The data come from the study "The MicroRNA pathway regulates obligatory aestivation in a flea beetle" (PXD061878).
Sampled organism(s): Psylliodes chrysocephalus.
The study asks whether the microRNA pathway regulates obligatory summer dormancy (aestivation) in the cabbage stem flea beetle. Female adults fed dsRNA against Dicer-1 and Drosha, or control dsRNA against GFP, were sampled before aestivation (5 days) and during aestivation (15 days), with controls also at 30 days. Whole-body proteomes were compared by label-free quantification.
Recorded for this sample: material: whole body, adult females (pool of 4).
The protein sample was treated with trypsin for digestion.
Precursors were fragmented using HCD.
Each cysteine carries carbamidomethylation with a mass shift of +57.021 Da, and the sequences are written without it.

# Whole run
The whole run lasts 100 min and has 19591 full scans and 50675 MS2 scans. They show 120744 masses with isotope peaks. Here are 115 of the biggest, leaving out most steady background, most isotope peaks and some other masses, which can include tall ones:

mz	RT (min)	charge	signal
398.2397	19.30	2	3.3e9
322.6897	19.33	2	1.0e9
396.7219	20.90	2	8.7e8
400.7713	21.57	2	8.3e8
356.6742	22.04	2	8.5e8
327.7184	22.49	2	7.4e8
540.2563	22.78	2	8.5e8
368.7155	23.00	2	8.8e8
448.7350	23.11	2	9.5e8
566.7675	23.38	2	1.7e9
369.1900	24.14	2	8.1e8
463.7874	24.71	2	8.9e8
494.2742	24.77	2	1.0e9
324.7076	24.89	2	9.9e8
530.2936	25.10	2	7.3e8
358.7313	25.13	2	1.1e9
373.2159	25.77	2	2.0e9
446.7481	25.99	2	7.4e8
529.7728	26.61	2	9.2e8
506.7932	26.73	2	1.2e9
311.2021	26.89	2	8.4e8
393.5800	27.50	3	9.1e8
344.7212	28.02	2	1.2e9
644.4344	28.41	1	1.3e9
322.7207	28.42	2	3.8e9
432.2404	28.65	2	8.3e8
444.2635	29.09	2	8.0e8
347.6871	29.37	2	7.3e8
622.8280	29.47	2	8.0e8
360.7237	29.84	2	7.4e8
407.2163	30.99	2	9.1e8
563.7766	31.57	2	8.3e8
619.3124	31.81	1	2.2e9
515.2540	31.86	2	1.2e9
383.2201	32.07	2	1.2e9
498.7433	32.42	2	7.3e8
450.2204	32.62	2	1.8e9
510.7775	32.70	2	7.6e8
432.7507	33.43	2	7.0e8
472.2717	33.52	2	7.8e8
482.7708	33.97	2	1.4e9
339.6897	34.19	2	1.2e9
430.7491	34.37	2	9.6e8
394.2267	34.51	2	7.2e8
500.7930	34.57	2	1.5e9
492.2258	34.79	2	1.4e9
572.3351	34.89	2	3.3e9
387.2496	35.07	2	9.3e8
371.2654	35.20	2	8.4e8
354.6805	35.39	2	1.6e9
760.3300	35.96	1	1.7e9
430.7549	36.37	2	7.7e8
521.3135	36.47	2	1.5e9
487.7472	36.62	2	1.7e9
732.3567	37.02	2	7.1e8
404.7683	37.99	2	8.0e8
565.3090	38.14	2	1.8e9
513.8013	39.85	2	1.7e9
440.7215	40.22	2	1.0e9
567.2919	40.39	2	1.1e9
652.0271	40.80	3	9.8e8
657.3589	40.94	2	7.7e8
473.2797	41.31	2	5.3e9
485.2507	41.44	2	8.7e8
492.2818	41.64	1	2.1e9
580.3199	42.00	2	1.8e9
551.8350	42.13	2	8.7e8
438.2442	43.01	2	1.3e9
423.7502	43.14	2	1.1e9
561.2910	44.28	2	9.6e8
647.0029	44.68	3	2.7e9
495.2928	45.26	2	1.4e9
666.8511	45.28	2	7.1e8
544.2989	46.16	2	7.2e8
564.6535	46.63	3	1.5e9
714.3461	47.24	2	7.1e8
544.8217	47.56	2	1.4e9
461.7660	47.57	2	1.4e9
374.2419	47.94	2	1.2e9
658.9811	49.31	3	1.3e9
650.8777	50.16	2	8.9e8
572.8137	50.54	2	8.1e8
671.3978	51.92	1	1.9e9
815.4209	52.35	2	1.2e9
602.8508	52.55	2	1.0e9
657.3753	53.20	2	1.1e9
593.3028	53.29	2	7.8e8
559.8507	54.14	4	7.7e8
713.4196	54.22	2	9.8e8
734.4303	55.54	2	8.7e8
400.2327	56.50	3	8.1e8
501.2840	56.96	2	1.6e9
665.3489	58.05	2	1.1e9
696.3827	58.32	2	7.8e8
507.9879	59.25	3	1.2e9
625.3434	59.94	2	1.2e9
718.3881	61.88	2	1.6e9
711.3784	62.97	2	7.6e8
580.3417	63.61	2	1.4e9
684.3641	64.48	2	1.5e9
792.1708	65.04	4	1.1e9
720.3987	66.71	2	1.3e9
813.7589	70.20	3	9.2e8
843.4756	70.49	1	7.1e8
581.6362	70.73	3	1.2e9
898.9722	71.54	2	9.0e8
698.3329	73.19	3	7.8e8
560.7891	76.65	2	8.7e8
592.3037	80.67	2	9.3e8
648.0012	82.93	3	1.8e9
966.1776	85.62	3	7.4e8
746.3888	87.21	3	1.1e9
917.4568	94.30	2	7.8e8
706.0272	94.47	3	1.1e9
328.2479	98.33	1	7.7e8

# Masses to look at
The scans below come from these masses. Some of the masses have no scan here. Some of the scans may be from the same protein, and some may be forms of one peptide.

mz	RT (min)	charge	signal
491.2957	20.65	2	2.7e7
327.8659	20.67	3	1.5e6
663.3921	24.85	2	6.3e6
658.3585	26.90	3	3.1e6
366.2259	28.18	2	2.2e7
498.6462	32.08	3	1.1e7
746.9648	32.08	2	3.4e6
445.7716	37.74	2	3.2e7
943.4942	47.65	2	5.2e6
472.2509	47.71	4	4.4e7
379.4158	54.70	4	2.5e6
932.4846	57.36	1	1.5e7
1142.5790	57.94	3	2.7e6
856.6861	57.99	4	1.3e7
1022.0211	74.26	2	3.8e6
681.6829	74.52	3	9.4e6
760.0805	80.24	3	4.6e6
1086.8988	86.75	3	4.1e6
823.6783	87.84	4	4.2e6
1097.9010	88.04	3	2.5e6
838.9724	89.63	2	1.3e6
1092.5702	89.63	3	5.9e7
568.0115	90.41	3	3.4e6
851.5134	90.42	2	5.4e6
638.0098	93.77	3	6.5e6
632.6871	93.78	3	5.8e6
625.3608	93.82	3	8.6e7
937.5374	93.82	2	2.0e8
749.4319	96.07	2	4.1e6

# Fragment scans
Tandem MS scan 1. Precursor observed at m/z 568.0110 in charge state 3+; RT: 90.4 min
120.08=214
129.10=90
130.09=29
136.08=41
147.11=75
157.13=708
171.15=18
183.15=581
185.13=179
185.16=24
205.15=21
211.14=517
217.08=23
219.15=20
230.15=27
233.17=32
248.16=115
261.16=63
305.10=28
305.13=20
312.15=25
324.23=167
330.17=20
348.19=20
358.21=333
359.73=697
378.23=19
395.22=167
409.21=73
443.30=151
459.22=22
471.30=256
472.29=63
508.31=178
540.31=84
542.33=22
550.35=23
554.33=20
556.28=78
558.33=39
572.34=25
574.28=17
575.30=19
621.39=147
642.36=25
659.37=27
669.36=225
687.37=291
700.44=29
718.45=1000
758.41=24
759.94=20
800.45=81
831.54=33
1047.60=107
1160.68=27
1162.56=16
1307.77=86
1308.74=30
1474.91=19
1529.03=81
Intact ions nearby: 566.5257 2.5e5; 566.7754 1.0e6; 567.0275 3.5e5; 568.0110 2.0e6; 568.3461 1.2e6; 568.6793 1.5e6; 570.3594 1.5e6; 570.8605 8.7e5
Shortlist:
1) AIPIFLSEIPLLFTK	99%
Protein: Acetyl-CoA hydrolase (PSYICH_LOCUS1176, A0A9P0CIF1)
Assigned peaks: 718.45 (y(6)+), 157.13 (a(2)+), 359.73 (y(6)++), 183.15 (internal IP-CO), 211.14 (internal IP), 358.21 (internal PIF), 687.37 (internal PIFLSE), 471.30 (internal IPIF), 120.08 (imm F), 185.13 (b(2)+), 508.31 (y(4)+), 324.23 (internal IPI), 395.22 (y(3)+), 621.39 (y(5)+), 248.16 (y(2)+), 1047.60 (y(9)+), 129.10 (y(1)-H2O+), 1307.77 (y(11)+), 147.11 (y(1)+), 261.16 (internal IF), 558.33 (internal PIFLS), 831.54 (y(7)+), 233.17 (internal IF-CO), 130.09 (y(1)-NH3+), 700.44 (y(6)-H2O+), 1160.68 (y(10)+), 230.15 (y(2)-H2O+), 572.34 (y(10)-NH3++), 217.08 (internal SE), 542.33 (b(5)+), 348.19 (internal FLS)

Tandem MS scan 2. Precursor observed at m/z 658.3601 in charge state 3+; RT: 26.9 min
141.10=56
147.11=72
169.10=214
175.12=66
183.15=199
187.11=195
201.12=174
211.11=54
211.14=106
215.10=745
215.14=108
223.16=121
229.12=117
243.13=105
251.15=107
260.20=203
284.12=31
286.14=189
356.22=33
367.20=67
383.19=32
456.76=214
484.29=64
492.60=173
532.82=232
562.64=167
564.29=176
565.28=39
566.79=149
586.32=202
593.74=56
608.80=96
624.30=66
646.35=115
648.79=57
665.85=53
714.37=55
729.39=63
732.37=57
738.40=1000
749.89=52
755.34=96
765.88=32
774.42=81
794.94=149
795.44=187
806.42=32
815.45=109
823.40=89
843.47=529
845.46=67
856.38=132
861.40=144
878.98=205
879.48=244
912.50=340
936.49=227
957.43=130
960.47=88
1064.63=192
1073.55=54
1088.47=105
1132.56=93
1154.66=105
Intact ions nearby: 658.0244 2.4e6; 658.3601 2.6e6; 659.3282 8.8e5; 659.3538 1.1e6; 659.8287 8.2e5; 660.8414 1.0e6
Shortlist:
1) VDAPLPSHGGKPPTEVELK isolated at M+2	99%
Protein: Acetyl-CoA hydrolase (PSYICH_LOCUS1176, A0A9P0CIF1)
Assigned peaks: 738.40 (y(14)++), 215.10 (b(2)+), 843.47 (y(16)++), 912.50 (y(8)+), 879.48 (y(17)++ M+1), 936.49 (y(18)++), 169.10 (internal AP), 456.76 (y(8)++), 878.98 (y(17)++), 260.20 (y(2)+), 586.32 (y(17)+++), 183.15 (internal PL-CO), 187.11 (a(2)+), 286.14 (b(3)+), 795.44 (y(15)++ M+1), 564.29 (internal PSHGGK), 201.12 (internal EV-CO), 562.64 (y(16)+++), 794.94 (y(15)++), 229.12 (internal EV), 646.35 (y(12)++), 815.45 (y(7)+), 215.14 (internal EL-CO), 211.14 (internal PL), 243.13 (internal EL), 147.11 (y(1)+), 729.39 (y(14)-H2O++), 141.10 (internal AP-CO), 211.11 (internal EV-H2O), 383.19 (b(4)+), 284.12 (internal DAP)

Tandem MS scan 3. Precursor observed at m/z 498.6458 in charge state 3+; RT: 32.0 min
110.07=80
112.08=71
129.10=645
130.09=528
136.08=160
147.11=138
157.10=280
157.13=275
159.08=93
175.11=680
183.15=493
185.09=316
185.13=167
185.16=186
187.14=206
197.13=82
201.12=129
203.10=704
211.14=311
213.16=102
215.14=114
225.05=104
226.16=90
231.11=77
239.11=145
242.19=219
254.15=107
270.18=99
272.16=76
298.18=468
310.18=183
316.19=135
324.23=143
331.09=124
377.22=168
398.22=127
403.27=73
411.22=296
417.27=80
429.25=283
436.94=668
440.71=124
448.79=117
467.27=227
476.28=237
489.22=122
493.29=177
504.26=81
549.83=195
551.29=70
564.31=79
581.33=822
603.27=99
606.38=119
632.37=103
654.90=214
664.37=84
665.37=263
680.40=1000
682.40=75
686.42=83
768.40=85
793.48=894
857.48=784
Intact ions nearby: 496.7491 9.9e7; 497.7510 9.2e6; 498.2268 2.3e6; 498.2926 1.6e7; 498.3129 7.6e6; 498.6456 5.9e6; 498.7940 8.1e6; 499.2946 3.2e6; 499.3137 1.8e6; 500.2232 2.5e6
Shortlist:
1) IAPILKPGAGVVTTR isolated at M+1	99%
Protein: Acetyl-CoA hydrolase (PSYICH_LOCUS1176, A0A9P0CIF1)
Assigned peaks: 857.48 (y(9)+), 436.94 (y(13)+++), 429.25 (y(9)++), 157.13 (a(2)+), 476.28 (y(4)+), 654.90 (y(13)++), 549.83 (y(11)++), 493.29 (y(10)++), 377.22 (y(3)+), 185.13 (b(2)+), 606.38 (y(12)++), 632.37 (y(6)+)

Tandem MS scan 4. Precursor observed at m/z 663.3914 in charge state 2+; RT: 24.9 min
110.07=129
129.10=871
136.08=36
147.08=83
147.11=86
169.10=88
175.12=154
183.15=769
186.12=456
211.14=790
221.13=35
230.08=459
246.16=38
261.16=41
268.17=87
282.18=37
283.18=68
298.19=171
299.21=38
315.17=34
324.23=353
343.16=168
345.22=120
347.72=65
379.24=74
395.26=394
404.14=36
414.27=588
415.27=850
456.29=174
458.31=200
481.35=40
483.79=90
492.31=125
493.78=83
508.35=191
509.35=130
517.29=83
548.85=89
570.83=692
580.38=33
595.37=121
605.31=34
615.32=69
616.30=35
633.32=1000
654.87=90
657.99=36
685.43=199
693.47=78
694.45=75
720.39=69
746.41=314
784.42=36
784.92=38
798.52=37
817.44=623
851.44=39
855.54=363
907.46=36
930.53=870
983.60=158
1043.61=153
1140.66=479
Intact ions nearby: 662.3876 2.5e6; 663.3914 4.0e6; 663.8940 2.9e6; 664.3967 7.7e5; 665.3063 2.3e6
Shortlist:
1) GKPIIALPSSTNK	99%
Protein: Acetyl-CoA hydrolase (PSYICH_LOCUS1176, A0A9P0CIF1)
Assigned peaks: 633.32 (y(6)+), 129.10 (y(1)-H2O+), 930.53 (y(9)+), 570.83 (y(11)++), 817.44 (y(8)+), 1140.66 (y(11)+), 186.12 (b(2)+), 395.26 (internal PIIA), 324.23 (internal PII), 746.41 (y(7)+), 508.35 (internal PIIAL), 1043.61 (y(10)+), 509.35 (b(5)+), 654.87 (prec-NH3++), 169.10 (b(2)-NH3+), 147.11 (y(1)+), 693.47 (b(7)+), 379.24 (b(4)-NH3+), 283.18 (b(3)+), 261.16 (y(2)+), 481.35 (a(5)+), 282.18 (b(6)-NH3++), 616.30 (y(6)-NH3+), 580.38 (b(6)+)

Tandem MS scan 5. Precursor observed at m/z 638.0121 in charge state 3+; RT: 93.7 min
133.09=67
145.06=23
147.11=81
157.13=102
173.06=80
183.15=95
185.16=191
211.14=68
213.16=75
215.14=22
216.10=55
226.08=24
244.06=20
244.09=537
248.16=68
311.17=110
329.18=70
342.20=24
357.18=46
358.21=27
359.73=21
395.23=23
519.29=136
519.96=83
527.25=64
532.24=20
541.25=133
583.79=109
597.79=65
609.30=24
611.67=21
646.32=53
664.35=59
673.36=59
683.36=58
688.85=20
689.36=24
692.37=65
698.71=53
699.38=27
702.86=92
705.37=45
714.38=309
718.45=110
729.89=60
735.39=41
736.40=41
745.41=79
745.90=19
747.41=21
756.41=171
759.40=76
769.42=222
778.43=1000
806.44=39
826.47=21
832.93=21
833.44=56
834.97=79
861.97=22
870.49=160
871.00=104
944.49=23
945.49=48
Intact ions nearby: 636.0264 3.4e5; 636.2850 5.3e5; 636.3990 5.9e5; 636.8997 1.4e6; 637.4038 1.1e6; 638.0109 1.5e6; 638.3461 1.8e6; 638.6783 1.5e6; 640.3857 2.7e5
Relative to scan 1, the neutral mass is about 210.00 Da heavier. The peaks in common include scan 1's y(1)+, y(2)+, y(3)+, y(6)+ and y(6)++.
Shortlist:
1) GDAIPIFLSEIPLLFTK with a potassium ion in place of a proton (+37.956 Da); the site is not settled	90%
Protein: Acetyl-CoA hydrolase (PSYICH_LOCUS1176, A0A9P0CIF1)
Assigned peaks: 778.43 (y(13)++), 244.09 (b(3)+), 714.38 (b(7)+), 769.42 (y(13)-H2O++), 870.49 (y(15)++), 718.45 (y(6)+), 183.15 (internal IP-CO), 147.11 (y(1)+), 173.06 (b(2)+), 834.97 (y(14)++), 329.18 (a(4)+), 211.14 (internal IP), 248.16 (y(2)+), 729.89 (y(12)++), 664.35 (y(11)-H2O++), 673.36 (y(11)++), 216.10 (a(3)+), 357.18 (b(4)+), 358.21 (internal PIF), 226.08 (b(3)-H2O+), 145.06 (a(2)+), 395.23 (y(3)+), 861.97 (y(15)-NH3++), 359.73 (y(6)++), 826.47 (y(14)-NH3++)

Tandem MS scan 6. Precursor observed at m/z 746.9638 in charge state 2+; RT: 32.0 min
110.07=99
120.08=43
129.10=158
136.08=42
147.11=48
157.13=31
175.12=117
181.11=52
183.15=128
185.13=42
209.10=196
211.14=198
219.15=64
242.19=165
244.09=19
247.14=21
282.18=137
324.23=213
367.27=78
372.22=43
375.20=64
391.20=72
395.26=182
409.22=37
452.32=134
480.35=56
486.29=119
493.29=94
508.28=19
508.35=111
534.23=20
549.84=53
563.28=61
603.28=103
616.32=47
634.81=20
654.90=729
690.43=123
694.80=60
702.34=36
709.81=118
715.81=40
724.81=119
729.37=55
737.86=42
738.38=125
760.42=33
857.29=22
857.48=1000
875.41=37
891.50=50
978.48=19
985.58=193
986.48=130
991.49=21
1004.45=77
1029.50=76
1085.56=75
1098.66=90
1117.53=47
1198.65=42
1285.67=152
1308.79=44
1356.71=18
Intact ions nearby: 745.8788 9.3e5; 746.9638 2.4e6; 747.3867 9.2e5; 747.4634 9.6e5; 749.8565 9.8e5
Shortlist:
1) IAPILKPGAGVVTTR	99%
Protein: Acetyl-CoA hydrolase (PSYICH_LOCUS1176, A0A9P0CIF1)
Assigned peaks: 857.48 (y(9)+), 654.90 (y(13)++), 324.23 (internal PIL), 211.14 (internal PI), 985.58 (y(10)+), 395.26 (b(4)+), 242.19 (internal LK), 282.18 (b(3)+), 452.32 (internal PILK), 183.15 (internal PI-CO), 690.43 (y(14)++), 175.12 (y(1)+), 508.35 (b(5)+), 493.29 (y(10)++), 1098.66 (y(11)+), 367.27 (a(4)+), 480.35 (a(5)+), 549.84 (y(11)++), 1308.79 (y(13)+), 185.13 (b(2)+), 760.42 (y(8)+), 157.13 (a(2)+)

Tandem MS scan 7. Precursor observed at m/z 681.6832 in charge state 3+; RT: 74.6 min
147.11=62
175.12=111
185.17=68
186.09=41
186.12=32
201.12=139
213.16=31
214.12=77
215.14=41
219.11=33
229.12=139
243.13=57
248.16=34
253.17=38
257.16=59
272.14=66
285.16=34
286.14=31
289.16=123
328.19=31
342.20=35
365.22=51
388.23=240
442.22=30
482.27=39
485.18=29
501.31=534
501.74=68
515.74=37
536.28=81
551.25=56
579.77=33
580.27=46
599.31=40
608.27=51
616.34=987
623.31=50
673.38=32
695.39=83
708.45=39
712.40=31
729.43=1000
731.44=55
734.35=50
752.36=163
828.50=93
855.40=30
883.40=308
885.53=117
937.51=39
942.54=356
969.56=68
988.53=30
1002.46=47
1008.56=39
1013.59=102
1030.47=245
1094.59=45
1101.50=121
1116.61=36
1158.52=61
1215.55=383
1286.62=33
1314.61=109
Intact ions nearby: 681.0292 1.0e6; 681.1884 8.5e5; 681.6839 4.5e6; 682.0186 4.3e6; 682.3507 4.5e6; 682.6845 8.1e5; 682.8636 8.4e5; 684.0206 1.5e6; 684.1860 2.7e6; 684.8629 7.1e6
Shortlist:
1) DLGIHSEMFAGGVIDLVNR	99%
Protein: Acetyl-CoA hydrolase (PSYICH_LOCUS1176, A0A9P0CIF1)
Assigned peaks: 729.43 (y(6)+), 616.34 (y(5)+), 501.31 (y(4)+), 1215.55 (b(12)+), 942.54 (y(9)+), 883.40 (b(8)+), 1030.47 (b(9)+), 388.23 (y(3)+), 752.36 (b(7)+), 201.12 (a(2)+), 229.12 (b(2)+), 289.16 (y(2)+), 1101.50 (b(10)+), 175.12 (y(1)+), 1314.61 (b(13)+), 828.50 (y(7)+), 536.28 (b(5)+), 214.12 (internal VN), 185.17 (internal VI-CO), 272.14 (y(2)-NH3+), 1158.52 (b(11)+), 551.25 (b(10)++), 365.22 (y(6)++), 608.27 (b(12)++), 623.31 (b(6)+), 734.35 (b(7)-H2O+), 580.27 (b(11)++ M+1), 186.09 (internal AGG), 515.74 (b(9)++), 342.20 (internal IDL), 285.16 (internal AGGV), 1286.62 (a(13)+), 579.77 (b(11)++), 219.11 (internal FA), 186.12 (internal VN-CO), 328.19 (internal VID), 712.40 (y(6)-NH3+), 286.14 (b(3)+), 213.16 (internal VI), 855.40 (a(8)+), 485.18 (internal HSEM)

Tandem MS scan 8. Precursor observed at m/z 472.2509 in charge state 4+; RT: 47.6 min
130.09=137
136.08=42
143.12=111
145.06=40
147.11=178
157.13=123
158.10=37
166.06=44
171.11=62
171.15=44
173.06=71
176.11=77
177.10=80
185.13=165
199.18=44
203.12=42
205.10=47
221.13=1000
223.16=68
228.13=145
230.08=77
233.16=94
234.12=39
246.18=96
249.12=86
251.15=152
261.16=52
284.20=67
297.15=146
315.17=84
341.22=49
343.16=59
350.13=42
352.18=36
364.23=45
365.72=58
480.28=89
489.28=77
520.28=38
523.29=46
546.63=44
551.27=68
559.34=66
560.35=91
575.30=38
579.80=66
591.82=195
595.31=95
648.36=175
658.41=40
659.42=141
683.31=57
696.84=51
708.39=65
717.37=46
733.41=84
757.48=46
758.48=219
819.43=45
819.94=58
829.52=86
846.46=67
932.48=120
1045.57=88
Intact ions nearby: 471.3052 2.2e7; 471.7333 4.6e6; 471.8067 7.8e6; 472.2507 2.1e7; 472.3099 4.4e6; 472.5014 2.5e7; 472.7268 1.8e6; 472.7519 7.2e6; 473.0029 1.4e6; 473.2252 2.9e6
Shortlist:
1) TFGDGIIHISHIDYAVK	99%
Protein: Acetyl-CoA hydrolase (PSYICH_LOCUS1176, A0A9P0CIF1)
Assigned peaks: 221.13 (a(2)+), 591.82 (y(10)++), 147.11 (y(1)+), 648.36 (y(11)++), 251.15 (internal IH), 130.09 (y(1)-NH3+), 932.48 (y(8)+), 143.12 (internal GI-CO), 246.18 (y(2)+), 595.31 (y(5)+), 480.28 (y(4)+), 1045.57 (y(9)+), 249.12 (b(2)+), 733.41 (y(13)++), 177.10 (internal FG-CO), 489.28 (y(13)+++), 230.08 (internal GDG), 173.06 (internal GD), 223.16 (internal IH-CO), 284.20 (internal GII), 708.39 (y(6)+), 171.11 (internal GI), 343.16 (internal GDGI), 819.94 (y(15)++ M+1), 205.10 (internal FG), 523.29 (y(9)++), 819.43 (y(15)++), 364.23 (internal IIH), 546.63 (y(15)+++), 350.13 (internal DYA), 136.08 (imm Y), 145.06 (internal GD-CO)

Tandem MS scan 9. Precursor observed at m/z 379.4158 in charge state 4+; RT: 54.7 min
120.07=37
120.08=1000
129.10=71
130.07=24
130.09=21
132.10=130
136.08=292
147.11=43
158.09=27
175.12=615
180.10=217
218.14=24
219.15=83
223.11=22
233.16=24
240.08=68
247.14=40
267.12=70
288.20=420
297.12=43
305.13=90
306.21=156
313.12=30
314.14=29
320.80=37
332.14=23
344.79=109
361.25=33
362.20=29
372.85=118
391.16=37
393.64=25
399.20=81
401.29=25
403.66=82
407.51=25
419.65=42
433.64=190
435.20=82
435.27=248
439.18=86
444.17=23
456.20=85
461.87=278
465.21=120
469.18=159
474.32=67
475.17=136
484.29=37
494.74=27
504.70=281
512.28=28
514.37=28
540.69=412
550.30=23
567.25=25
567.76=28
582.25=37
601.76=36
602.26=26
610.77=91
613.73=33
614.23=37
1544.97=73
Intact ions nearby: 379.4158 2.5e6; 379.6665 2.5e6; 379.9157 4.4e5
Shortlist:
1) MYSGFGGQVDFIR with a calcium ion in place of two protons (+37.947 Da) (unlocalised)	90%
Protein: Acetyl-CoA hydrolase (PSYICH_LOCUS1176, A0A9P0CIF1)
Assigned peaks: 120.08 (imm F), 175.12 (y(1)+), 288.20 (y(2)+), 136.08 (imm Y), 435.27 (y(3)+), 465.21 (y(8)++), 610.77 (y(11)++), 456.20 (y(8)-H2O++), 267.12 (a(2)+), 601.76 (y(11)-H2O++), 567.76 (y(10)++ M+1), 158.09 (y(1)-NH3+), 602.26 (y(11)-NH3++), 567.25 (y(10)++), 218.14 (y(3)++)

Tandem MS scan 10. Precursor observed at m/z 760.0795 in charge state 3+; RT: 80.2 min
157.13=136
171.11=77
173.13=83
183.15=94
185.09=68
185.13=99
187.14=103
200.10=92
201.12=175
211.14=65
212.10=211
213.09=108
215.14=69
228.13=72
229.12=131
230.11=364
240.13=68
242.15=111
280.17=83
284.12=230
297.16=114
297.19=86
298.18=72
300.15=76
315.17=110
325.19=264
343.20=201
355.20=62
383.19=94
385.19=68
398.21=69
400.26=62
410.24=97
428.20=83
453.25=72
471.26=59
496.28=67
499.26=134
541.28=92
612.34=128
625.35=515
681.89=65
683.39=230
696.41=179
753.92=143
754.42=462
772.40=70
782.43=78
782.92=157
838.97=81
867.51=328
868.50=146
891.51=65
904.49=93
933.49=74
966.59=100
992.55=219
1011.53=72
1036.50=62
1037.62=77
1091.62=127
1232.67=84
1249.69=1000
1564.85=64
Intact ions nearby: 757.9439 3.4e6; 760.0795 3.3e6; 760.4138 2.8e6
Shortlist:
1) GATLQMGIGSIPDAVLAALTNHK	99%
Protein: Acetyl-CoA hydrolase (PSYICH_LOCUS1176, A0A9P0CIF1)
Assigned peaks: 1249.69 (y(12)+), 625.35 (y(12)++), 754.42 (y(7)+), 230.11 (b(3)+), 867.51 (y(8)+), 325.19 (b(4)-H2O+), 683.39 (y(6)+), 284.12 (internal PDA), 212.10 (b(3)-H2O+), 343.20 (b(4)+), 201.12 (internal SI), 753.92 (y(15)++), 157.13 (internal LA-CO), 499.26 (y(4)+), 612.34 (y(5)+), 242.15 (internal LQ), 315.17 (internal GIGS), 213.09 (internal PD), 187.14 (internal TL-CO), 966.59 (y(9)+), 185.13 (internal LA), 383.19 (internal PDAV), 183.15 (internal IP-CO), 904.49 (y(18)++), 1232.67 (y(12)-NH3+), 173.13 (internal SI-CO), 280.17 (internal SIP-H2O), 838.97 (y(17)++), 171.11 (internal GI), 1037.62 (y(10)+), 453.25 (b(5)-H2O+), 298.18 (internal SIP), 228.13 (internal GIG), 1011.53 (b(11)-H2O+), 772.40 (b(8)+), 398.21 (y(3)+), 215.14 (internal TL), 185.09 (internal PD-CO), 496.28 (internal PDAVL), 681.89 (y(13)++), 211.14 (internal IP), 355.20 (internal GSIP), 471.26 (b(5)+)

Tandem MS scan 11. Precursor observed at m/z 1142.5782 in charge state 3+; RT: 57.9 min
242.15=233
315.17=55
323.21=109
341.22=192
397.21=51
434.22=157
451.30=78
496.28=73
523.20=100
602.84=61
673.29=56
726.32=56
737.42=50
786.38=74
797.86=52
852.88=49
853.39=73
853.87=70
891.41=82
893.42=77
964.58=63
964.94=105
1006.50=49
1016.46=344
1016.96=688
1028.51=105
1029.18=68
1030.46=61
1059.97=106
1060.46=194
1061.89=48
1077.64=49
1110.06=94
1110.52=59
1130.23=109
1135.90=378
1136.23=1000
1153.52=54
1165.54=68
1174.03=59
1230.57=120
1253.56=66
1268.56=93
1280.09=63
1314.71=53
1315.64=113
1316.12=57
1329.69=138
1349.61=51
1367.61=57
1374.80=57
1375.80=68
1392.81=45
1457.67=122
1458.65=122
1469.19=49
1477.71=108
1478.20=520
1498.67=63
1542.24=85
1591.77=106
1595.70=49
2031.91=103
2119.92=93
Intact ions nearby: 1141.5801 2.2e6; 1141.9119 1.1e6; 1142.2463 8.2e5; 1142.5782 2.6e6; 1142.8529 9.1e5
Shortlist:
1) QIVKPDIAVIQ[Deamidated]VSPPDQHGFCSLGTSVDCVR isolated at M+2	85%
2) another sequence or form	15%
Protein: Acetyl-CoA hydrolase (PSYICH_LOCUS1176, A0A9P0CIF1)
Assigned peaks: 1136.23 (prec-NH3+++), 1016.96 (y(18)++ M+1), 1478.20 (y(27)++), 1135.90 (prec-H2O+++), 1016.46 (y(18)++), 242.15 (b(2)+), 1060.46 (y(19)++ M+1), 341.22 (b(3)+), 434.22 (y(3)+), 1457.67 (y(13)+), 1230.57 (y(22)++), 1315.64 (y(24)++), 323.21 (b(3)-H2O+), 1591.77 (y(29)++), 1059.97 (y(19)++), 2031.91 (y(18)+), 1542.24 (y(28)++), 451.30 (b(4)-H2O+), 893.42 (y(8)+), 853.39 (y(15)-NH3++), 496.28 (internal PDIAV), 1375.80 (b(13)-NH3+), 1253.56 (y(11)+), 964.58 (b(9)+), 1280.09 (y(23)++), 1174.03 (y(21)++), 1374.80 (b(13)-H2O+), 797.86 (y(14)++), 397.21 (internal PDIA), 852.88 (y(15)-H2O++), 1006.50 (y(9)+), 1469.19 (y(27)-H2O++), 1392.81 (b(13)+)

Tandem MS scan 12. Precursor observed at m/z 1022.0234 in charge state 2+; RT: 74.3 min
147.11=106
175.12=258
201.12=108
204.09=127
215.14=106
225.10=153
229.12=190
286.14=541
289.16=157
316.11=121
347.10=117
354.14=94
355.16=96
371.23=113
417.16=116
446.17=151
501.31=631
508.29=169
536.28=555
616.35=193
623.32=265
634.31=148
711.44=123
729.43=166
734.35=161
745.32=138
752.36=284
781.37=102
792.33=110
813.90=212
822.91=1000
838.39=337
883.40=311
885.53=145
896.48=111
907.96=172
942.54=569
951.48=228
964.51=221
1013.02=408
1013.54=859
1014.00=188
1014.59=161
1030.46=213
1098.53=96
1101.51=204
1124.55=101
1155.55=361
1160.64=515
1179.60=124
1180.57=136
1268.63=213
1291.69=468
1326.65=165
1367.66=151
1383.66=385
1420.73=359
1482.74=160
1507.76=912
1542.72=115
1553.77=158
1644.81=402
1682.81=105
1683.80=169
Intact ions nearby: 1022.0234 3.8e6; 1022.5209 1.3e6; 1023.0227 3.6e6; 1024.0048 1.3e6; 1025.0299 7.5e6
Same neutral mass as scan 7, in a different charge state and at about the same time. Shared peaks include scan 7's b(9)+, b(10)+, y(1)+, y(2)+, y(4)+, y(5)+, y(6)+ and y(9)+.
Shortlist:
1) DLGIHSEMFAGGVIDLVNR	99%
Protein: Acetyl-CoA hydrolase (PSYICH_LOCUS1176, A0A9P0CIF1)
Assigned peaks: 822.91 (y(15)++), 1507.76 (y(14)+), 501.31 (y(4)+), 942.54 (y(9)+), 536.28 (b(5)+), 286.14 (b(3)+), 1160.64 (y(11)+), 1291.69 (y(12)+), 1013.02 (prec-H2O++), 1644.81 (y(15)+), 1420.73 (y(13)+), 883.40 (b(8)+), 752.36 (b(7)+), 623.32 (b(6)+), 175.12 (y(1)+), 964.51 (y(18)++), 1030.46 (b(9)+), 813.90 (y(15)-H2O++), 1101.51 (b(10)+), 616.35 (y(5)+), 229.12 (b(2)+), 907.96 (y(17)++), 508.29 (a(5)+), 729.43 (y(6)+), 734.35 (b(7)-H2O+), 289.16 (y(2)+), 225.10 (internal HS), 885.53 (y(8)+), 1542.72 (b(15)+), 201.12 (a(2)+), 354.14 (internal HSE)

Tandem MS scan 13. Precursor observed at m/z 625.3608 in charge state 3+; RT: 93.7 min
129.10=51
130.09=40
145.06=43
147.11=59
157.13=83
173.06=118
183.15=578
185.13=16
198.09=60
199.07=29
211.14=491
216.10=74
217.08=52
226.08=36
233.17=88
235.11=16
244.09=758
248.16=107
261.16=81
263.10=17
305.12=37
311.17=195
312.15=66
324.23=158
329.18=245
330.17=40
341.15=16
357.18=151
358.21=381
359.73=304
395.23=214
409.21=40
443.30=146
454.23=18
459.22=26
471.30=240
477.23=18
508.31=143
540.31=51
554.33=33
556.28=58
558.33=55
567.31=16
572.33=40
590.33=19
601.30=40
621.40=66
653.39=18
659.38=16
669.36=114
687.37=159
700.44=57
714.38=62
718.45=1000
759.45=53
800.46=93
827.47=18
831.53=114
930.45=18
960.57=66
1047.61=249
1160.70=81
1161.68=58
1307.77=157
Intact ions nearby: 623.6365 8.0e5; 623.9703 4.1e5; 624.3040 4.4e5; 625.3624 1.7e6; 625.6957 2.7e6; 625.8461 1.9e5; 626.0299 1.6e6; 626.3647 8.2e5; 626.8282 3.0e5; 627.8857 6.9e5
Against scan 5, the neutral mass is about 37.95 Da lighter. Recurring here: scan 5's b(3)+, b(4)+, b(7)+, y(1)+, y(2)+, y(3)+, y(6)+ and y(6)++. Moved by the same mass, divided by the ion's charge: that scan's y(13)++ to 759.45.
Shortlist:
1) GDAIPIFLSEIPLLFTK	99%
Protein: Acetyl-CoA hydrolase (PSYICH_LOCUS1176, A0A9P0CIF1)
Assigned peaks: 718.45 (y(6)+), 244.09 (b(3)+), 183.15 (internal IP-CO), 211.14 (internal IP), 358.21 (internal PIF), 359.73 (y(6)++), 1047.61 (y(9)+), 329.18 (a(4)+), 471.30 (internal IPIF), 395.23 (y(3)+), 687.37 (internal PIFLSE), 324.23 (internal IPI), 1307.77 (y(11)+), 357.18 (b(4)+), 508.31 (y(4)+), 173.06 (b(2)+), 831.53 (y(7)+), 248.16 (y(2)+), 233.17 (internal IF-CO), 157.13 (internal AI-CO), 1160.70 (y(10)+), 261.16 (internal IF), 216.10 (a(3)+), 621.40 (y(5)+), 960.57 (y(8)+), 714.38 (b(7)+), 147.11 (y(1)+), 700.44 (y(6)-H2O+), 558.33 (internal PIFLS), 759.45 (y(13)++), 217.08 (internal SE), 129.10 (y(1)-H2O+), 145.06 (a(2)+), 130.09 (y(1)-NH3+), 572.33 (y(10)-NH3++), 226.08 (b(3)-H2O+), 199.07 (internal SE-H2O), 477.23 (internal FLSE), 454.23 (b(5)+), 827.47 (b(8)+), 567.31 (b(6)+), 185.13 (internal AI)

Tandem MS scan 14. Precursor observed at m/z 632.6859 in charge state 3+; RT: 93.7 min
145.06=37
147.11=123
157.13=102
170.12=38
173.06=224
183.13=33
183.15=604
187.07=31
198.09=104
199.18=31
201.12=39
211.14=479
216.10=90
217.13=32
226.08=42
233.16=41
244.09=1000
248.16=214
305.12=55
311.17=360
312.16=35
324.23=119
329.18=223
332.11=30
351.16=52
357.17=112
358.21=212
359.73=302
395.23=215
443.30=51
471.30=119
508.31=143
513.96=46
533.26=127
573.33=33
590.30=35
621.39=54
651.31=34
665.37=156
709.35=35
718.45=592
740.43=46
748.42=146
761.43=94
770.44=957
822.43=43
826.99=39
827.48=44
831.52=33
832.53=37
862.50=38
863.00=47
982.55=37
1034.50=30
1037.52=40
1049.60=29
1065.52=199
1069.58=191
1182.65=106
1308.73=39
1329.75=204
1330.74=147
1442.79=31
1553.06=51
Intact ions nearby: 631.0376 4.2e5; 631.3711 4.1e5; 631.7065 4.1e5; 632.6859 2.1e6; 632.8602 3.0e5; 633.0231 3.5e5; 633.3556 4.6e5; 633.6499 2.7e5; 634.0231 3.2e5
Compared with scan 13, the neutral mass is about 21.98 Da heavier. Recurring here: that scan's y(1)+, y(2)+, y(3)+, y(4)+, y(5)+, y(6)+, y(6)++ and y(7)+. Moved by the same mass, divided by the ion's charge: that scan's y(8)+ to 982.55, y(9)+ to 1069.58, y(10)+ to 1182.65, y(11)+ to 1329.75, y(13)++ to 770.44.
Shortlist:
1) GDAIPIFLSEIPLLFTK and a sodium ion in place of a proton (+21.982 Da), position not fixed by the fragments	90%
Protein: Acetyl-CoA hydrolase (PSYICH_LOCUS1176, A0A9P0CIF1)
Assigned peaks: 244.09 (b(3)+), 770.44 (y(13)++), 183.15 (internal IP-CO), 718.45 (y(6)+), 211.14 (internal IP), 359.73 (y(6)++), 173.06 (b(2)+), 329.18 (a(4)+), 395.23 (y(3)+), 248.16 (y(2)+), 358.21 (internal PIF), 1329.75 (y(11)+), 1065.52 (b(10)+), 1069.58 (y(9)+), 665.37 (y(11)++), 508.31 (y(4)+), 147.11 (y(1)+), 324.23 (internal IPI), 471.30 (internal IPIF), 357.17 (b(4)+), 1182.65 (y(10)+), 761.43 (y(13)-H2O++), 216.10 (a(3)+), 621.39 (y(5)+), 863.00 (y(15)++ M+1), 827.48 (y(14)++ M+1), 226.08 (b(3)-H2O+), 1037.52 (a(10)+), 201.12 (internal LS), 826.99 (y(14)++), 862.50 (y(15)++), 982.55 (y(8)+), 145.06 (a(2)+), 709.35 (internal PIFLSE[Cation:Na]), 831.52 (y(7)+), 187.07 (internal DA)

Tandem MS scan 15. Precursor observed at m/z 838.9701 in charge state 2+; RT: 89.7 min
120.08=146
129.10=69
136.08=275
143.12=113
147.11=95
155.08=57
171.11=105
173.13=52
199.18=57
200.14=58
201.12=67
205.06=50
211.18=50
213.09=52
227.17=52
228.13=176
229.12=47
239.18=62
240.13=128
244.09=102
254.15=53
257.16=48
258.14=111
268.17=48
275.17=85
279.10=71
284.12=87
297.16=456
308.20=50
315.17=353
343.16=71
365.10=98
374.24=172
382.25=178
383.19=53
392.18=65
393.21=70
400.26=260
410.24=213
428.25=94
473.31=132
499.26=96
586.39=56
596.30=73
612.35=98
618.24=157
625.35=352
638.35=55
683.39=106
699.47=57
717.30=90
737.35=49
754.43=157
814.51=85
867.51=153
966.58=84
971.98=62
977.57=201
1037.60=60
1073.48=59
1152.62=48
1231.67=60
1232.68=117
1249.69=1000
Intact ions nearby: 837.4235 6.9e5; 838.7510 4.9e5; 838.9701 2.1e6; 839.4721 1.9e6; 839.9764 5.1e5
Compared with scan 10, this peptide measures about 601.29 Da lighter. Recurring here: that scan's y(5)+, y(6)+, y(7)+, y(8)+, y(9)+, y(10)+, y(12)+ and y(12)++. Moved by the same mass: that scan's b(8)+ to 171.11 (b(2)+ here).
Shortlist:
1) GIGSIPDAVLAALTNHK	99%
Protein: Acetyl-CoA hydrolase (PSYICH_LOCUS1176, A0A9P0CIF1)
Assigned peaks: 1249.69 (y(12)+), 297.16 (b(4)-H2O+), 315.17 (b(4)+), 625.35 (y(12)++), 400.26 (a(5)+), 410.24 (b(5)-H2O+), 228.13 (b(3)+), 754.43 (y(7)+), 867.51 (y(8)+), 240.13 (internal IGS-H2O), 1232.68 (y(12)-NH3+), 143.12 (a(2)+), 258.14 (internal IGS), 683.39 (y(6)+), 171.11 (b(2)+), 612.35 (y(5)+), 499.26 (y(4)+), 147.11 (y(1)+), 428.25 (b(5)+), 284.12 (internal PDA), 966.58 (y(9)+), 129.10 (y(1)-H2O+), 201.12 (internal SI), 1231.67 (y(12)-H2O+), 1037.60 (y(10)+), 200.14 (a(3)+), 383.19 (internal PDAV), 213.09 (internal PD), 173.13 (internal SI-CO), 1152.62 (y(11)+)

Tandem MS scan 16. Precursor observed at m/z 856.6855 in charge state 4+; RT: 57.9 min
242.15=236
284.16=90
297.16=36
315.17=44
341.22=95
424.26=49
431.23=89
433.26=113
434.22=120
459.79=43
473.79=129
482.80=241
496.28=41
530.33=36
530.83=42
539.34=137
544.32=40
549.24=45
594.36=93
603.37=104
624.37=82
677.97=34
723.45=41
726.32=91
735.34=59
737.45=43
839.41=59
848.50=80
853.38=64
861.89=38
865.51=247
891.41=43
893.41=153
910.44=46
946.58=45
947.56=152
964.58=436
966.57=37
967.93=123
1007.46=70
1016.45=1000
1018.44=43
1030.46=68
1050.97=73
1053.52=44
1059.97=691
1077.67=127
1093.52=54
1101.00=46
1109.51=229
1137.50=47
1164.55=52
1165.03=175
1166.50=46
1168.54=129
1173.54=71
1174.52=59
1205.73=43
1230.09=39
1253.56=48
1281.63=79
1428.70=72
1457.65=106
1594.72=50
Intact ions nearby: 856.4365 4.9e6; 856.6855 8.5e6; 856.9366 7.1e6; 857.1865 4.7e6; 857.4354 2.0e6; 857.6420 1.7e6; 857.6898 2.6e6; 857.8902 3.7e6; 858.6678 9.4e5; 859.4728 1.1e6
Shortlist:
1) QIVKPDIAVIQVSPPDQHGFCSLGTSVDCVR isolated at M+1	99%
Protein: Acetyl-CoA hydrolase (PSYICH_LOCUS1176, A0A9P0CIF1)
Assigned peaks: 1016.45 (y(18)++), 1059.97 (y(19)++), 964.58 (b(9)+), 865.51 (b(8)+), 482.80 (b(9)++), 242.15 (b(2)+), 1109.51 (y(20)++), 1165.03 (y(21)-NH3++), 893.41 (y(8)+), 947.56 (b(9)-NH3+), 539.34 (b(10)++), 473.79 (b(9)-H2O++), 1077.67 (b(10)+), 967.93 (y(17)++), 434.22 (y(3)+), 433.26 (b(8)++), 1457.65 (y(13)+), 603.37 (b(11)++), 341.22 (b(3)+), 594.36 (b(11)-H2O++), 284.16 (internal VSP), 1050.97 (y(19)-H2O++), 1173.54 (y(21)++), 1007.46 (y(18)-H2O++), 853.38 (y(15)-NH3++), 735.34 (y(6)+), 1093.52 (y(10)+), 1594.72 (y(14)+), 424.26 (b(8)-H2O++), 1253.56 (y(11)+), 1101.00 (y(20)-NH3++), 549.24 (y(4)+), 946.58 (b(9)-H2O+), 315.17 (internal QVS), 1205.73 (b(11)+), 530.83 (b(10)-NH3++), 496.28 (internal PDIAV), 1230.09 (y(22)++), 861.89 (y(15)++), 297.16 (internal QVS-H2O), 530.33 (b(10)-H2O++), 677.97 (y(18)+++)

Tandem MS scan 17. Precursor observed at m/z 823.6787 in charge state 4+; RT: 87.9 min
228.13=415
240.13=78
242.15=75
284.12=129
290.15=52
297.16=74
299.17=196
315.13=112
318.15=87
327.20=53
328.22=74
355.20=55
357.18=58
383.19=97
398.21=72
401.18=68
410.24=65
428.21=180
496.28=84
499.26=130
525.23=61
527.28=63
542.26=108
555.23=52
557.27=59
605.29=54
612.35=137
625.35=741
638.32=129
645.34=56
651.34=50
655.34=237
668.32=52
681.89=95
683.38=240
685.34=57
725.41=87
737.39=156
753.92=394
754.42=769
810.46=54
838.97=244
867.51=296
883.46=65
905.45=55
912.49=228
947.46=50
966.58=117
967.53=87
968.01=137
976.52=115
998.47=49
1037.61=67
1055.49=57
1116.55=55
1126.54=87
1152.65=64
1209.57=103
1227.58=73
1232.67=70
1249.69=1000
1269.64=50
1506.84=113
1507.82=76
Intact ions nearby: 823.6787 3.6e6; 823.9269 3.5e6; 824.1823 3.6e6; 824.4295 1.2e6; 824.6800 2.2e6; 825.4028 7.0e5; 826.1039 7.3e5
Against scan 10, the neutral mass is about 1013.47 Da heavier. The peaks in common include that scan's y(8)+, y(9)+, y(10)+, y(12)+, y(12)++, y(13)++, y(15)++ and y(17)++.
Shortlist:
1) NIAENLVEDGATLQM[Oxidation]GIGSIPDAVLAALTNHK	99%
Protein: Acetyl-CoA hydrolase (PSYICH_LOCUS1176, A0A9P0CIF1)
Assigned peaks: 1249.69 (y(12)+), 754.42 (b(7)+), 625.35 (y(12)++), 228.13 (b(2)+), 753.92 (y(15)++), 867.51 (y(8)+), 838.97 (y(17)++), 683.38 (y(6)+), 655.34 (b(6)+), 912.49 (y(18)++), 299.17 (b(3)+), 428.21 (b(4)+), 737.39 (b(7)-NH3+), 968.01 (y(19)-NH3++), 612.35 (y(5)+), 499.26 (y(4)+), 284.12 (internal PDA), 638.32 (b(6)-NH3+), 966.58 (y(9)+), 976.52 (y(19)++), 1506.84 (y(15)+), 315.13 (internal AEN), 542.26 (b(5)+), 1209.57 (b(12)-H2O+), 383.19 (internal PDAV), 681.89 (y(13)++), 318.15 (internal M[Oxidation]GI), 1126.54 (b(11)+), 725.41 (y(14)++), 496.28 (internal PDAVL), 242.15 (internal LQ), 1227.58 (b(12)+), 398.21 (y(3)+), 1232.67 (y(12)-NH3+), 1037.61 (y(10)+), 883.46 (b(8)+), 1152.65 (y(11)+), 525.23 (b(5)-NH3+), 357.18 (internal ENL), 1055.49 (b(10)+), 355.20 (internal GSIP), 810.46 (y(16)++), 327.20 (internal NLV), 651.34 (y(19)+++), 1269.64 (y(25)++), 998.47 (b(9)+)

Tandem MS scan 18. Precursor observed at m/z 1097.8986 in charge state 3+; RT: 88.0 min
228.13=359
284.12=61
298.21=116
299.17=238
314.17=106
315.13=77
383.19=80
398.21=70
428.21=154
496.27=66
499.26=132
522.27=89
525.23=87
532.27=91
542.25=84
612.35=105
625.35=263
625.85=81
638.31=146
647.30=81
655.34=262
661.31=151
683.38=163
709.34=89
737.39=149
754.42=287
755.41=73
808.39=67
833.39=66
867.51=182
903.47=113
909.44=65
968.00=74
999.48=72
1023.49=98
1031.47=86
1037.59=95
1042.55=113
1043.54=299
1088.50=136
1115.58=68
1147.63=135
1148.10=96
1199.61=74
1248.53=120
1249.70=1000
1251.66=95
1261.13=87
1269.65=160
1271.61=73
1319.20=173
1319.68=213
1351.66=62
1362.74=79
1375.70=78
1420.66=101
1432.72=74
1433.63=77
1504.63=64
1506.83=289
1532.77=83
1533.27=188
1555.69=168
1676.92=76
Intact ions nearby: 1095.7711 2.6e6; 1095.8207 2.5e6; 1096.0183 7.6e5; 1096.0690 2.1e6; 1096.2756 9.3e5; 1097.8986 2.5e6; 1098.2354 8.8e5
The same neutral mass as scan 17, in a different charge state and at about the same time. The peaks in common include that scan's y(5)+, y(6)+, y(8)+, y(10)+, y(12)+, y(12)++, y(15)+ and y(25)++.
Shortlist:
1) NIAENLVEDGATLQM[Oxidation]GIGSIPDAVLAALTNHK	99%
Protein: Acetyl-CoA hydrolase (PSYICH_LOCUS1176, A0A9P0CIF1)
Assigned peaks: 1249.70 (y(12)+), 228.13 (b(2)+), 1506.83 (y(15)+), 754.42 (b(7)+), 625.35 (y(12)++), 655.34 (b(6)+), 299.17 (b(3)+), 1533.27 (y(30)++ M+1), 867.51 (y(8)+), 1319.20 (y(26)++), 683.38 (y(6)+), 1269.65 (y(25)++), 428.21 (b(4)+), 737.39 (b(7)-NH3+), 638.31 (b(6)-NH3+), 1147.63 (y(23)++), 499.26 (y(4)+), 903.47 (y(18)-H2O++), 314.17 (internal IAE), 612.35 (y(5)+), 1037.59 (y(10)+), 525.23 (b(5)-NH3+), 1261.13 (y(25)-NH3++), 542.25 (b(5)+), 1532.77 (y(30)++), 383.19 (internal PDAV), 315.13 (internal AEN), 1676.92 (y(17)+), 1432.72 (y(28)++), 968.00 (y(19)-NH3++), 398.21 (y(3)+), 496.27 (internal PDAVL), 284.12 (internal PDA)

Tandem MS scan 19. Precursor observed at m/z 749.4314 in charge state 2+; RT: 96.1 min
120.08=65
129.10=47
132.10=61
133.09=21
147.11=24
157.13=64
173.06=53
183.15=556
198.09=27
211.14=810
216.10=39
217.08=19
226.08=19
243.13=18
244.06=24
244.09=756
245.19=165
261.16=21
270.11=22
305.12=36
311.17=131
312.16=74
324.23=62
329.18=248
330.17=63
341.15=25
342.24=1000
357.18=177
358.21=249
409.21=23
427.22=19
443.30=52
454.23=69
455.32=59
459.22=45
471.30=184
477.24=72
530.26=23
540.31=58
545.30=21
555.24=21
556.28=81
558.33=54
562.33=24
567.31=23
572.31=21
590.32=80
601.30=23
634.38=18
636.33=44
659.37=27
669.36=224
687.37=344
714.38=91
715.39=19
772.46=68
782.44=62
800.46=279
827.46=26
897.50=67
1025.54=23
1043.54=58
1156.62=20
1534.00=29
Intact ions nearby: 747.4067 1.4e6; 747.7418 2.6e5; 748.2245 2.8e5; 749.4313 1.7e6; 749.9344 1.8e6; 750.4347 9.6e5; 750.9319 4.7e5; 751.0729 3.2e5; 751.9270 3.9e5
Relative to scan 13, the neutral mass is about 376.21 Da lighter. Recurring here: scan 13's b(2)+, b(3)+, b(4)+, b(5)+, b(6)+, b(7)+ and b(8)+. Shifted by that mass: that scan's y(4)+ to 132.10 (y(1)+ here), y(5)+ to 245.19 (y(2)+ here), y(6)+ to 342.24 (y(3)+ here), y(7)+ to 455.32 (y(4)+ here).
Shortlist:
1) GDAIPIFLSEIPLL	99%
Protein: Acetyl-CoA hydrolase (PSYICH_LOCUS1176, A0A9P0CIF1)
Assigned peaks: 342.24 (y(3)+), 244.09 (b(3)+), 687.37 (internal PIFLSE), 358.21 (internal PIF), 329.18 (a(4)+), 471.30 (internal IPIF), 357.18 (b(4)+), 245.19 (y(2)+), 714.38 (b(7)+), 312.16 (internal LSE-H2O), 477.24 (internal FLSE), 454.23 (b(5)+), 120.08 (imm F), 330.17 (internal LSE), 324.23 (y(3)-H2O+), 132.10 (y(1)+), 455.32 (y(4)+), 1043.54 (b(10)+), 558.33 (internal PIFLS), 173.06 (b(2)+), 216.10 (a(3)+), 827.46 (b(8)+), 567.31 (b(6)+), 1156.62 (b(11)+), 427.22 (internal SEIP), 226.08 (b(3)-H2O+)

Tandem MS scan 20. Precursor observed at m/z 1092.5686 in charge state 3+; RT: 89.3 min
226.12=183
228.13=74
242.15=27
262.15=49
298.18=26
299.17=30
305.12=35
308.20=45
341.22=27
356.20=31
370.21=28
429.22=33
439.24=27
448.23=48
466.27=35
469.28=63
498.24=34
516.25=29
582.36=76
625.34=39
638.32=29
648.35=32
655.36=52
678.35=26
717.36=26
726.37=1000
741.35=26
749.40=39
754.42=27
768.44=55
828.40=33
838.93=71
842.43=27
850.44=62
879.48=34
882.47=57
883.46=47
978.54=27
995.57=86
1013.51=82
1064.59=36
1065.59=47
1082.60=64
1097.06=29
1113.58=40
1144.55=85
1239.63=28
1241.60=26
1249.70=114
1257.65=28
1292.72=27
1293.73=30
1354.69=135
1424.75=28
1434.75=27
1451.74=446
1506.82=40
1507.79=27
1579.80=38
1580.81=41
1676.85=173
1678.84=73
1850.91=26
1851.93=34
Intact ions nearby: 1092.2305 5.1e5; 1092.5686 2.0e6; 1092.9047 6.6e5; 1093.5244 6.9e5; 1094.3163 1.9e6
Compared with scan 18, this peptide measures about 15.99 Da lighter. The peaks in common include scan 18's b(2)+, b(3)+, b(7)+, y(12)+, y(12)++ and y(15)+. Moved by the same mass, divided by the ion's charge: that scan's y(28)++ to 1424.75.
Shortlist:
1) NIAENLVEDGATLQMGIGSIPDAVLAALTNHK	60%
2) another sequence or form	40%
Protein: Acetyl-CoA hydrolase (PSYICH_LOCUS1176, A0A9P0CIF1), if the peptide is right
Assigned peaks: 1249.70 (y(12)+), 228.13 (b(2)+), 883.46 (b(8)+), 1506.82 (y(15)+), 625.34 (y(12)++), 299.17 (b(3)+), 638.32 (b(6)-NH3+), 1424.75 (y(28)++), 754.42 (b(7)+)

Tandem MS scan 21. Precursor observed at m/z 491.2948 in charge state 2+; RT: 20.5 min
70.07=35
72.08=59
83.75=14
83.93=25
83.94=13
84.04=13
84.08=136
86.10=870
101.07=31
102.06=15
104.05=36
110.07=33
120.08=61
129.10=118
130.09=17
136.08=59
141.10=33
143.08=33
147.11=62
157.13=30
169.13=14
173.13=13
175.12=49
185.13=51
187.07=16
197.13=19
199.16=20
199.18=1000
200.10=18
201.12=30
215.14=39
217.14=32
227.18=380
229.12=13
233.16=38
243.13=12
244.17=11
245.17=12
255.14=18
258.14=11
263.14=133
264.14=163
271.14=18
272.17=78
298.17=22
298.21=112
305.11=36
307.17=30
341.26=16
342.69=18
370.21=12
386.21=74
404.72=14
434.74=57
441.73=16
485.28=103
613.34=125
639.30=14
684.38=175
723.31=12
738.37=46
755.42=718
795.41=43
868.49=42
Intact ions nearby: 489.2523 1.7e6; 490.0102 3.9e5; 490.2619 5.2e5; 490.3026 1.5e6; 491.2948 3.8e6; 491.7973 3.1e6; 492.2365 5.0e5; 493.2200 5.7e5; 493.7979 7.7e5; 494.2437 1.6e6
Shortlist:
1) IIAAQVNPR	99%
Protein: Acetyl-CoA hydrolase (PSYICH_LOCUS1176, A0A9P0CIF1)
Assigned peaks: 199.18 (a(2)+), 86.10 (imm L/I), 755.42 (y(7)+), 227.18 (b(2)+), 684.38 (y(6)+), 613.34 (y(5)+), 298.21 (b(3)+), 485.28 (y(4)+), 272.17 (y(2)+), 386.21 (y(3)+), 72.08 (imm V), 185.13 (internal IA), 175.12 (y(1)+), 868.49 (y(8)+), 70.07 (imm P), 143.08 (internal AA), 101.07 (imm Q), 157.13 (internal IA-CO), 307.17 (y(5)++), 200.10 (internal AQ), 271.14 (internal AAQ), 342.69 (y(6)++), 255.14 (y(2)-NH3+), 84.04 (imm Q-NH3), 370.21 (internal AAQV)

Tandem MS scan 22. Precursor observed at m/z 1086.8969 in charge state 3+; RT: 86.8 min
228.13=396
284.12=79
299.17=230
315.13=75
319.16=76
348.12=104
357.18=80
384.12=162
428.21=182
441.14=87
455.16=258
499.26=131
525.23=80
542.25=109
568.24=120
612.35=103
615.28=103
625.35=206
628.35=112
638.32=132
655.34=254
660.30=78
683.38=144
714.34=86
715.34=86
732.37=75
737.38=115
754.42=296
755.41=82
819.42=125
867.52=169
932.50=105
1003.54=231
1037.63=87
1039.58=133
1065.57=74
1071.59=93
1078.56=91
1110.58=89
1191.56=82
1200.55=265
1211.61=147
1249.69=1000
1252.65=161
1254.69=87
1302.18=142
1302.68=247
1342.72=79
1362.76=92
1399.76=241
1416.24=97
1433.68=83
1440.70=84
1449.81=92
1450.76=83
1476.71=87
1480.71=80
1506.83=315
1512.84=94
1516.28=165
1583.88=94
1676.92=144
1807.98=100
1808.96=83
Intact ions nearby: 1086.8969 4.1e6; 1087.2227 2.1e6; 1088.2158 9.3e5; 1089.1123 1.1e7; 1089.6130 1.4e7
Compared with scan 18, the neutral mass is about 33.01 Da lighter. The peaks in common include scan 18's y(4)+, y(5)+, y(6)+, y(8)+, y(12)+, y(12)++, y(15)+ and y(17)+. Moved by the same mass, divided by the ion's charge: that scan's y(26)++ to 1302.68, y(28)++ to 1416.24, y(30)++ to 1516.28.
Shortlist:
1) NIAENLVEDGATLQ[Ammonia-loss]MGIGSIPDAVLAALTNHK	65%
2) another sequence or form	35%
Protein: Acetyl-CoA hydrolase (PSYICH_LOCUS1176, A0A9P0CIF1), if the peptide is right
Assigned peaks: 1249.69 (y(12)+), 228.13 (b(2)+), 1506.83 (y(15)+), 754.42 (b(7)+), 655.34 (b(6)+), 1302.68 (y(26)++), 299.17 (b(3)+), 625.35 (y(12)++), 428.21 (b(4)+), 867.52 (y(8)+), 1516.28 (y(30)++), 683.38 (y(6)+), 1676.92 (y(17)+), 638.32 (b(6)-NH3+), 499.26 (y(4)+), 737.38 (b(7)-NH3+), 542.25 (b(5)+), 612.35 (y(5)+), 1807.98 (y(18)+), 1416.24 (y(28)++), 1449.81 (y(14)+), 1433.68 (b(14)-H2O+), 525.23 (b(5)-NH3+), 357.18 (internal ENL), 284.12 (internal PDA), 315.13 (internal AEN)

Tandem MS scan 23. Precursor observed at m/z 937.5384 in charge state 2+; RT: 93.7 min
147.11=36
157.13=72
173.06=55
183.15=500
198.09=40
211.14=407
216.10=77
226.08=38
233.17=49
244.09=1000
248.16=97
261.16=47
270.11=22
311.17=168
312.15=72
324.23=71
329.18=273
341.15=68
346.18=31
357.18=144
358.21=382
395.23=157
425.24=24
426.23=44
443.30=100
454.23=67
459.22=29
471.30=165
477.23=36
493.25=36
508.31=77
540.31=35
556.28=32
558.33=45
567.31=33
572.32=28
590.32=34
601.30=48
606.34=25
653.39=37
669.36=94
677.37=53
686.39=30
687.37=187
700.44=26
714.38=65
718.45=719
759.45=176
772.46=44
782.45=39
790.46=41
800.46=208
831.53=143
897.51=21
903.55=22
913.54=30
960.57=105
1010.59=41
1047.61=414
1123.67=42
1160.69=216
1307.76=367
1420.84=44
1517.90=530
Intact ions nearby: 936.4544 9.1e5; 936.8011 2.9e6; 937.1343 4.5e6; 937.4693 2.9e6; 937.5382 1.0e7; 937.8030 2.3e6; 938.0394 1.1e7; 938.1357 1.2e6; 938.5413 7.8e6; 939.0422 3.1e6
The same neutral mass as scan 13, at another charge and at about the same time. Recurring here: that scan's y(4)+, y(6)+, y(7)+, y(8)+, y(9)+, y(10)+, y(11)+ and y(13)++.
Shortlist:
1) GDAIPIFLSEIPLLFTK	99%
Protein: Acetyl-CoA hydrolase (PSYICH_LOCUS1176, A0A9P0CIF1)
Assigned peaks: 244.09 (b(3)+), 718.45 (y(6)+), 1517.90 (y(13)+), 183.15 (internal IP-CO), 1047.61 (y(9)+), 211.14 (internal IP), 358.21 (internal PIF), 1307.76 (y(11)+), 329.18 (a(4)+), 1160.69 (y(10)+), 687.37 (internal PIFLSE), 759.45 (y(13)++), 471.30 (internal IPIF), 395.23 (y(3)+), 357.18 (b(4)+), 831.53 (y(7)+), 960.57 (y(8)+), 248.16 (y(2)+), 216.10 (a(3)+), 508.31 (y(4)+), 324.23 (internal IPI), 454.23 (b(5)+), 714.38 (b(7)+), 173.06 (b(2)+), 233.17 (internal IF-CO), 261.16 (internal IF), 558.33 (internal PIFLS), 1420.84 (y(12)+), 426.23 (a(5)+), 226.08 (b(3)-H2O+), 147.11 (y(1)+), 477.23 (internal FLSE), 567.31 (b(6)+), 686.39 (a(7)+), 700.44 (y(6)-H2O+)

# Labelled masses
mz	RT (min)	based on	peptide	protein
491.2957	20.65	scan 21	IIAAQVNPR	Acetyl-CoA hydrolase (A0A9P0CIF1)
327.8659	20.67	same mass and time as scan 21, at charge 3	IIAAQVNPR	Acetyl-CoA hydrolase (A0A9P0CIF1)
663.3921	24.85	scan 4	GKPIIALPSSTNK	Acetyl-CoA hydrolase (A0A9P0CIF1)
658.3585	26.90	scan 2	VDAPLPSHGGKPPTEVELK isolated at M+2	Acetyl-CoA hydrolase (A0A9P0CIF1)
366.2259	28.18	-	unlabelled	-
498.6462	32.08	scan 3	IAPILKPGAGVVTTR isolated at M+1	Acetyl-CoA hydrolase (A0A9P0CIF1)
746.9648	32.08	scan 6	IAPILKPGAGVVTTR	Acetyl-CoA hydrolase (A0A9P0CIF1)
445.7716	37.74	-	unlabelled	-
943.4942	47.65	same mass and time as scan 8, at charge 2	TFGDGIIHISHIDYAVK	Acetyl-CoA hydrolase (A0A9P0CIF1)
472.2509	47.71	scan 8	TFGDGIIHISHIDYAVK	Acetyl-CoA hydrolase (A0A9P0CIF1)
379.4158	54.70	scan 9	MYSGFGGQVDFIR, carrying a calcium ion in place of two protons (+37.947 Da) at an undetermined site	Acetyl-CoA hydrolase (A0A9P0CIF1)
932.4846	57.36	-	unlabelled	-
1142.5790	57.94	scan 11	QIVKPDIAVIQ[Deamidated]VSPPDQHGFCSLGTSVDCVR isolated at M+2	Acetyl-CoA hydrolase (A0A9P0CIF1)
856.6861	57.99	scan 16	QIVKPDIAVIQVSPPDQHGFCSLGTSVDCVR isolated at M+1	Acetyl-CoA hydrolase (A0A9P0CIF1)
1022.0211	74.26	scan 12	DLGIHSEMFAGGVIDLVNR	Acetyl-CoA hydrolase (A0A9P0CIF1)
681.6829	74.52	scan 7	DLGIHSEMFAGGVIDLVNR	Acetyl-CoA hydrolase (A0A9P0CIF1)
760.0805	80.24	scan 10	GATLQMGIGSIPDAVLAALTNHK	Acetyl-CoA hydrolase (A0A9P0CIF1)
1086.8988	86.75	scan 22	NIAENLVEDGATLQ[Ammonia-loss]MGIGSIPDAVLAALTNHK (uncertain)	Acetyl-CoA hydrolase (A0A9P0CIF1), if the peptide is right
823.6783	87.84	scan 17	NIAENLVEDGATLQM[Oxidation]GIGSIPDAVLAALTNHK	Acetyl-CoA hydrolase (A0A9P0CIF1)
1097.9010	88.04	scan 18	NIAENLVEDGATLQM[Oxidation]GIGSIPDAVLAALTNHK	Acetyl-CoA hydrolase (A0A9P0CIF1)
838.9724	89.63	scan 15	GIGSIPDAVLAALTNHK	Acetyl-CoA hydrolase (A0A9P0CIF1)
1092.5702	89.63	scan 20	NIAENLVEDGATLQMGIGSIPDAVLAALTNHK (uncertain)	Acetyl-CoA hydrolase (A0A9P0CIF1), if the peptide is right
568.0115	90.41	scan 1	AIPIFLSEIPLLFTK	Acetyl-CoA hydrolase (A0A9P0CIF1)
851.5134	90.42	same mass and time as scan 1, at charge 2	AIPIFLSEIPLLFTK	Acetyl-CoA hydrolase (A0A9P0CIF1)
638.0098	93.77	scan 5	GDAIPIFLSEIPLLFTK, carrying a potassium ion in place of a proton (+37.956 Da) at an undetermined site	Acetyl-CoA hydrolase (A0A9P0CIF1)
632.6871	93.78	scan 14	GDAIPIFLSEIPLLFTK + a sodium ion in place of a proton (+21.982 Da) (site open)	Acetyl-CoA hydrolase (A0A9P0CIF1)
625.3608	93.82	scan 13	GDAIPIFLSEIPLLFTK	Acetyl-CoA hydrolase (A0A9P0CIF1)
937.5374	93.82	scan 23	GDAIPIFLSEIPLLFTK	Acetyl-CoA hydrolase (A0A9P0CIF1)
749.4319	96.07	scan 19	GDAIPIFLSEIPLL	Acetyl-CoA hydrolase (A0A9P0CIF1)

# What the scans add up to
- Scans 1, 2, 3, 4, 5, 6, 7, 8, 9, 10, 11, 12, 13, 14, 15, 16, 17, 18, 19, 21 and 23: 14 peptides of Acetyl-CoA hydrolase (PSYICH_LOCUS1176, A0A9P0CIF1). These scans cover residues 133-180, 188-196, 200-235, 239-289, 369-381, 391-403 and 408-422 of its 475 residues. Scans 20 and 22 may belong here too.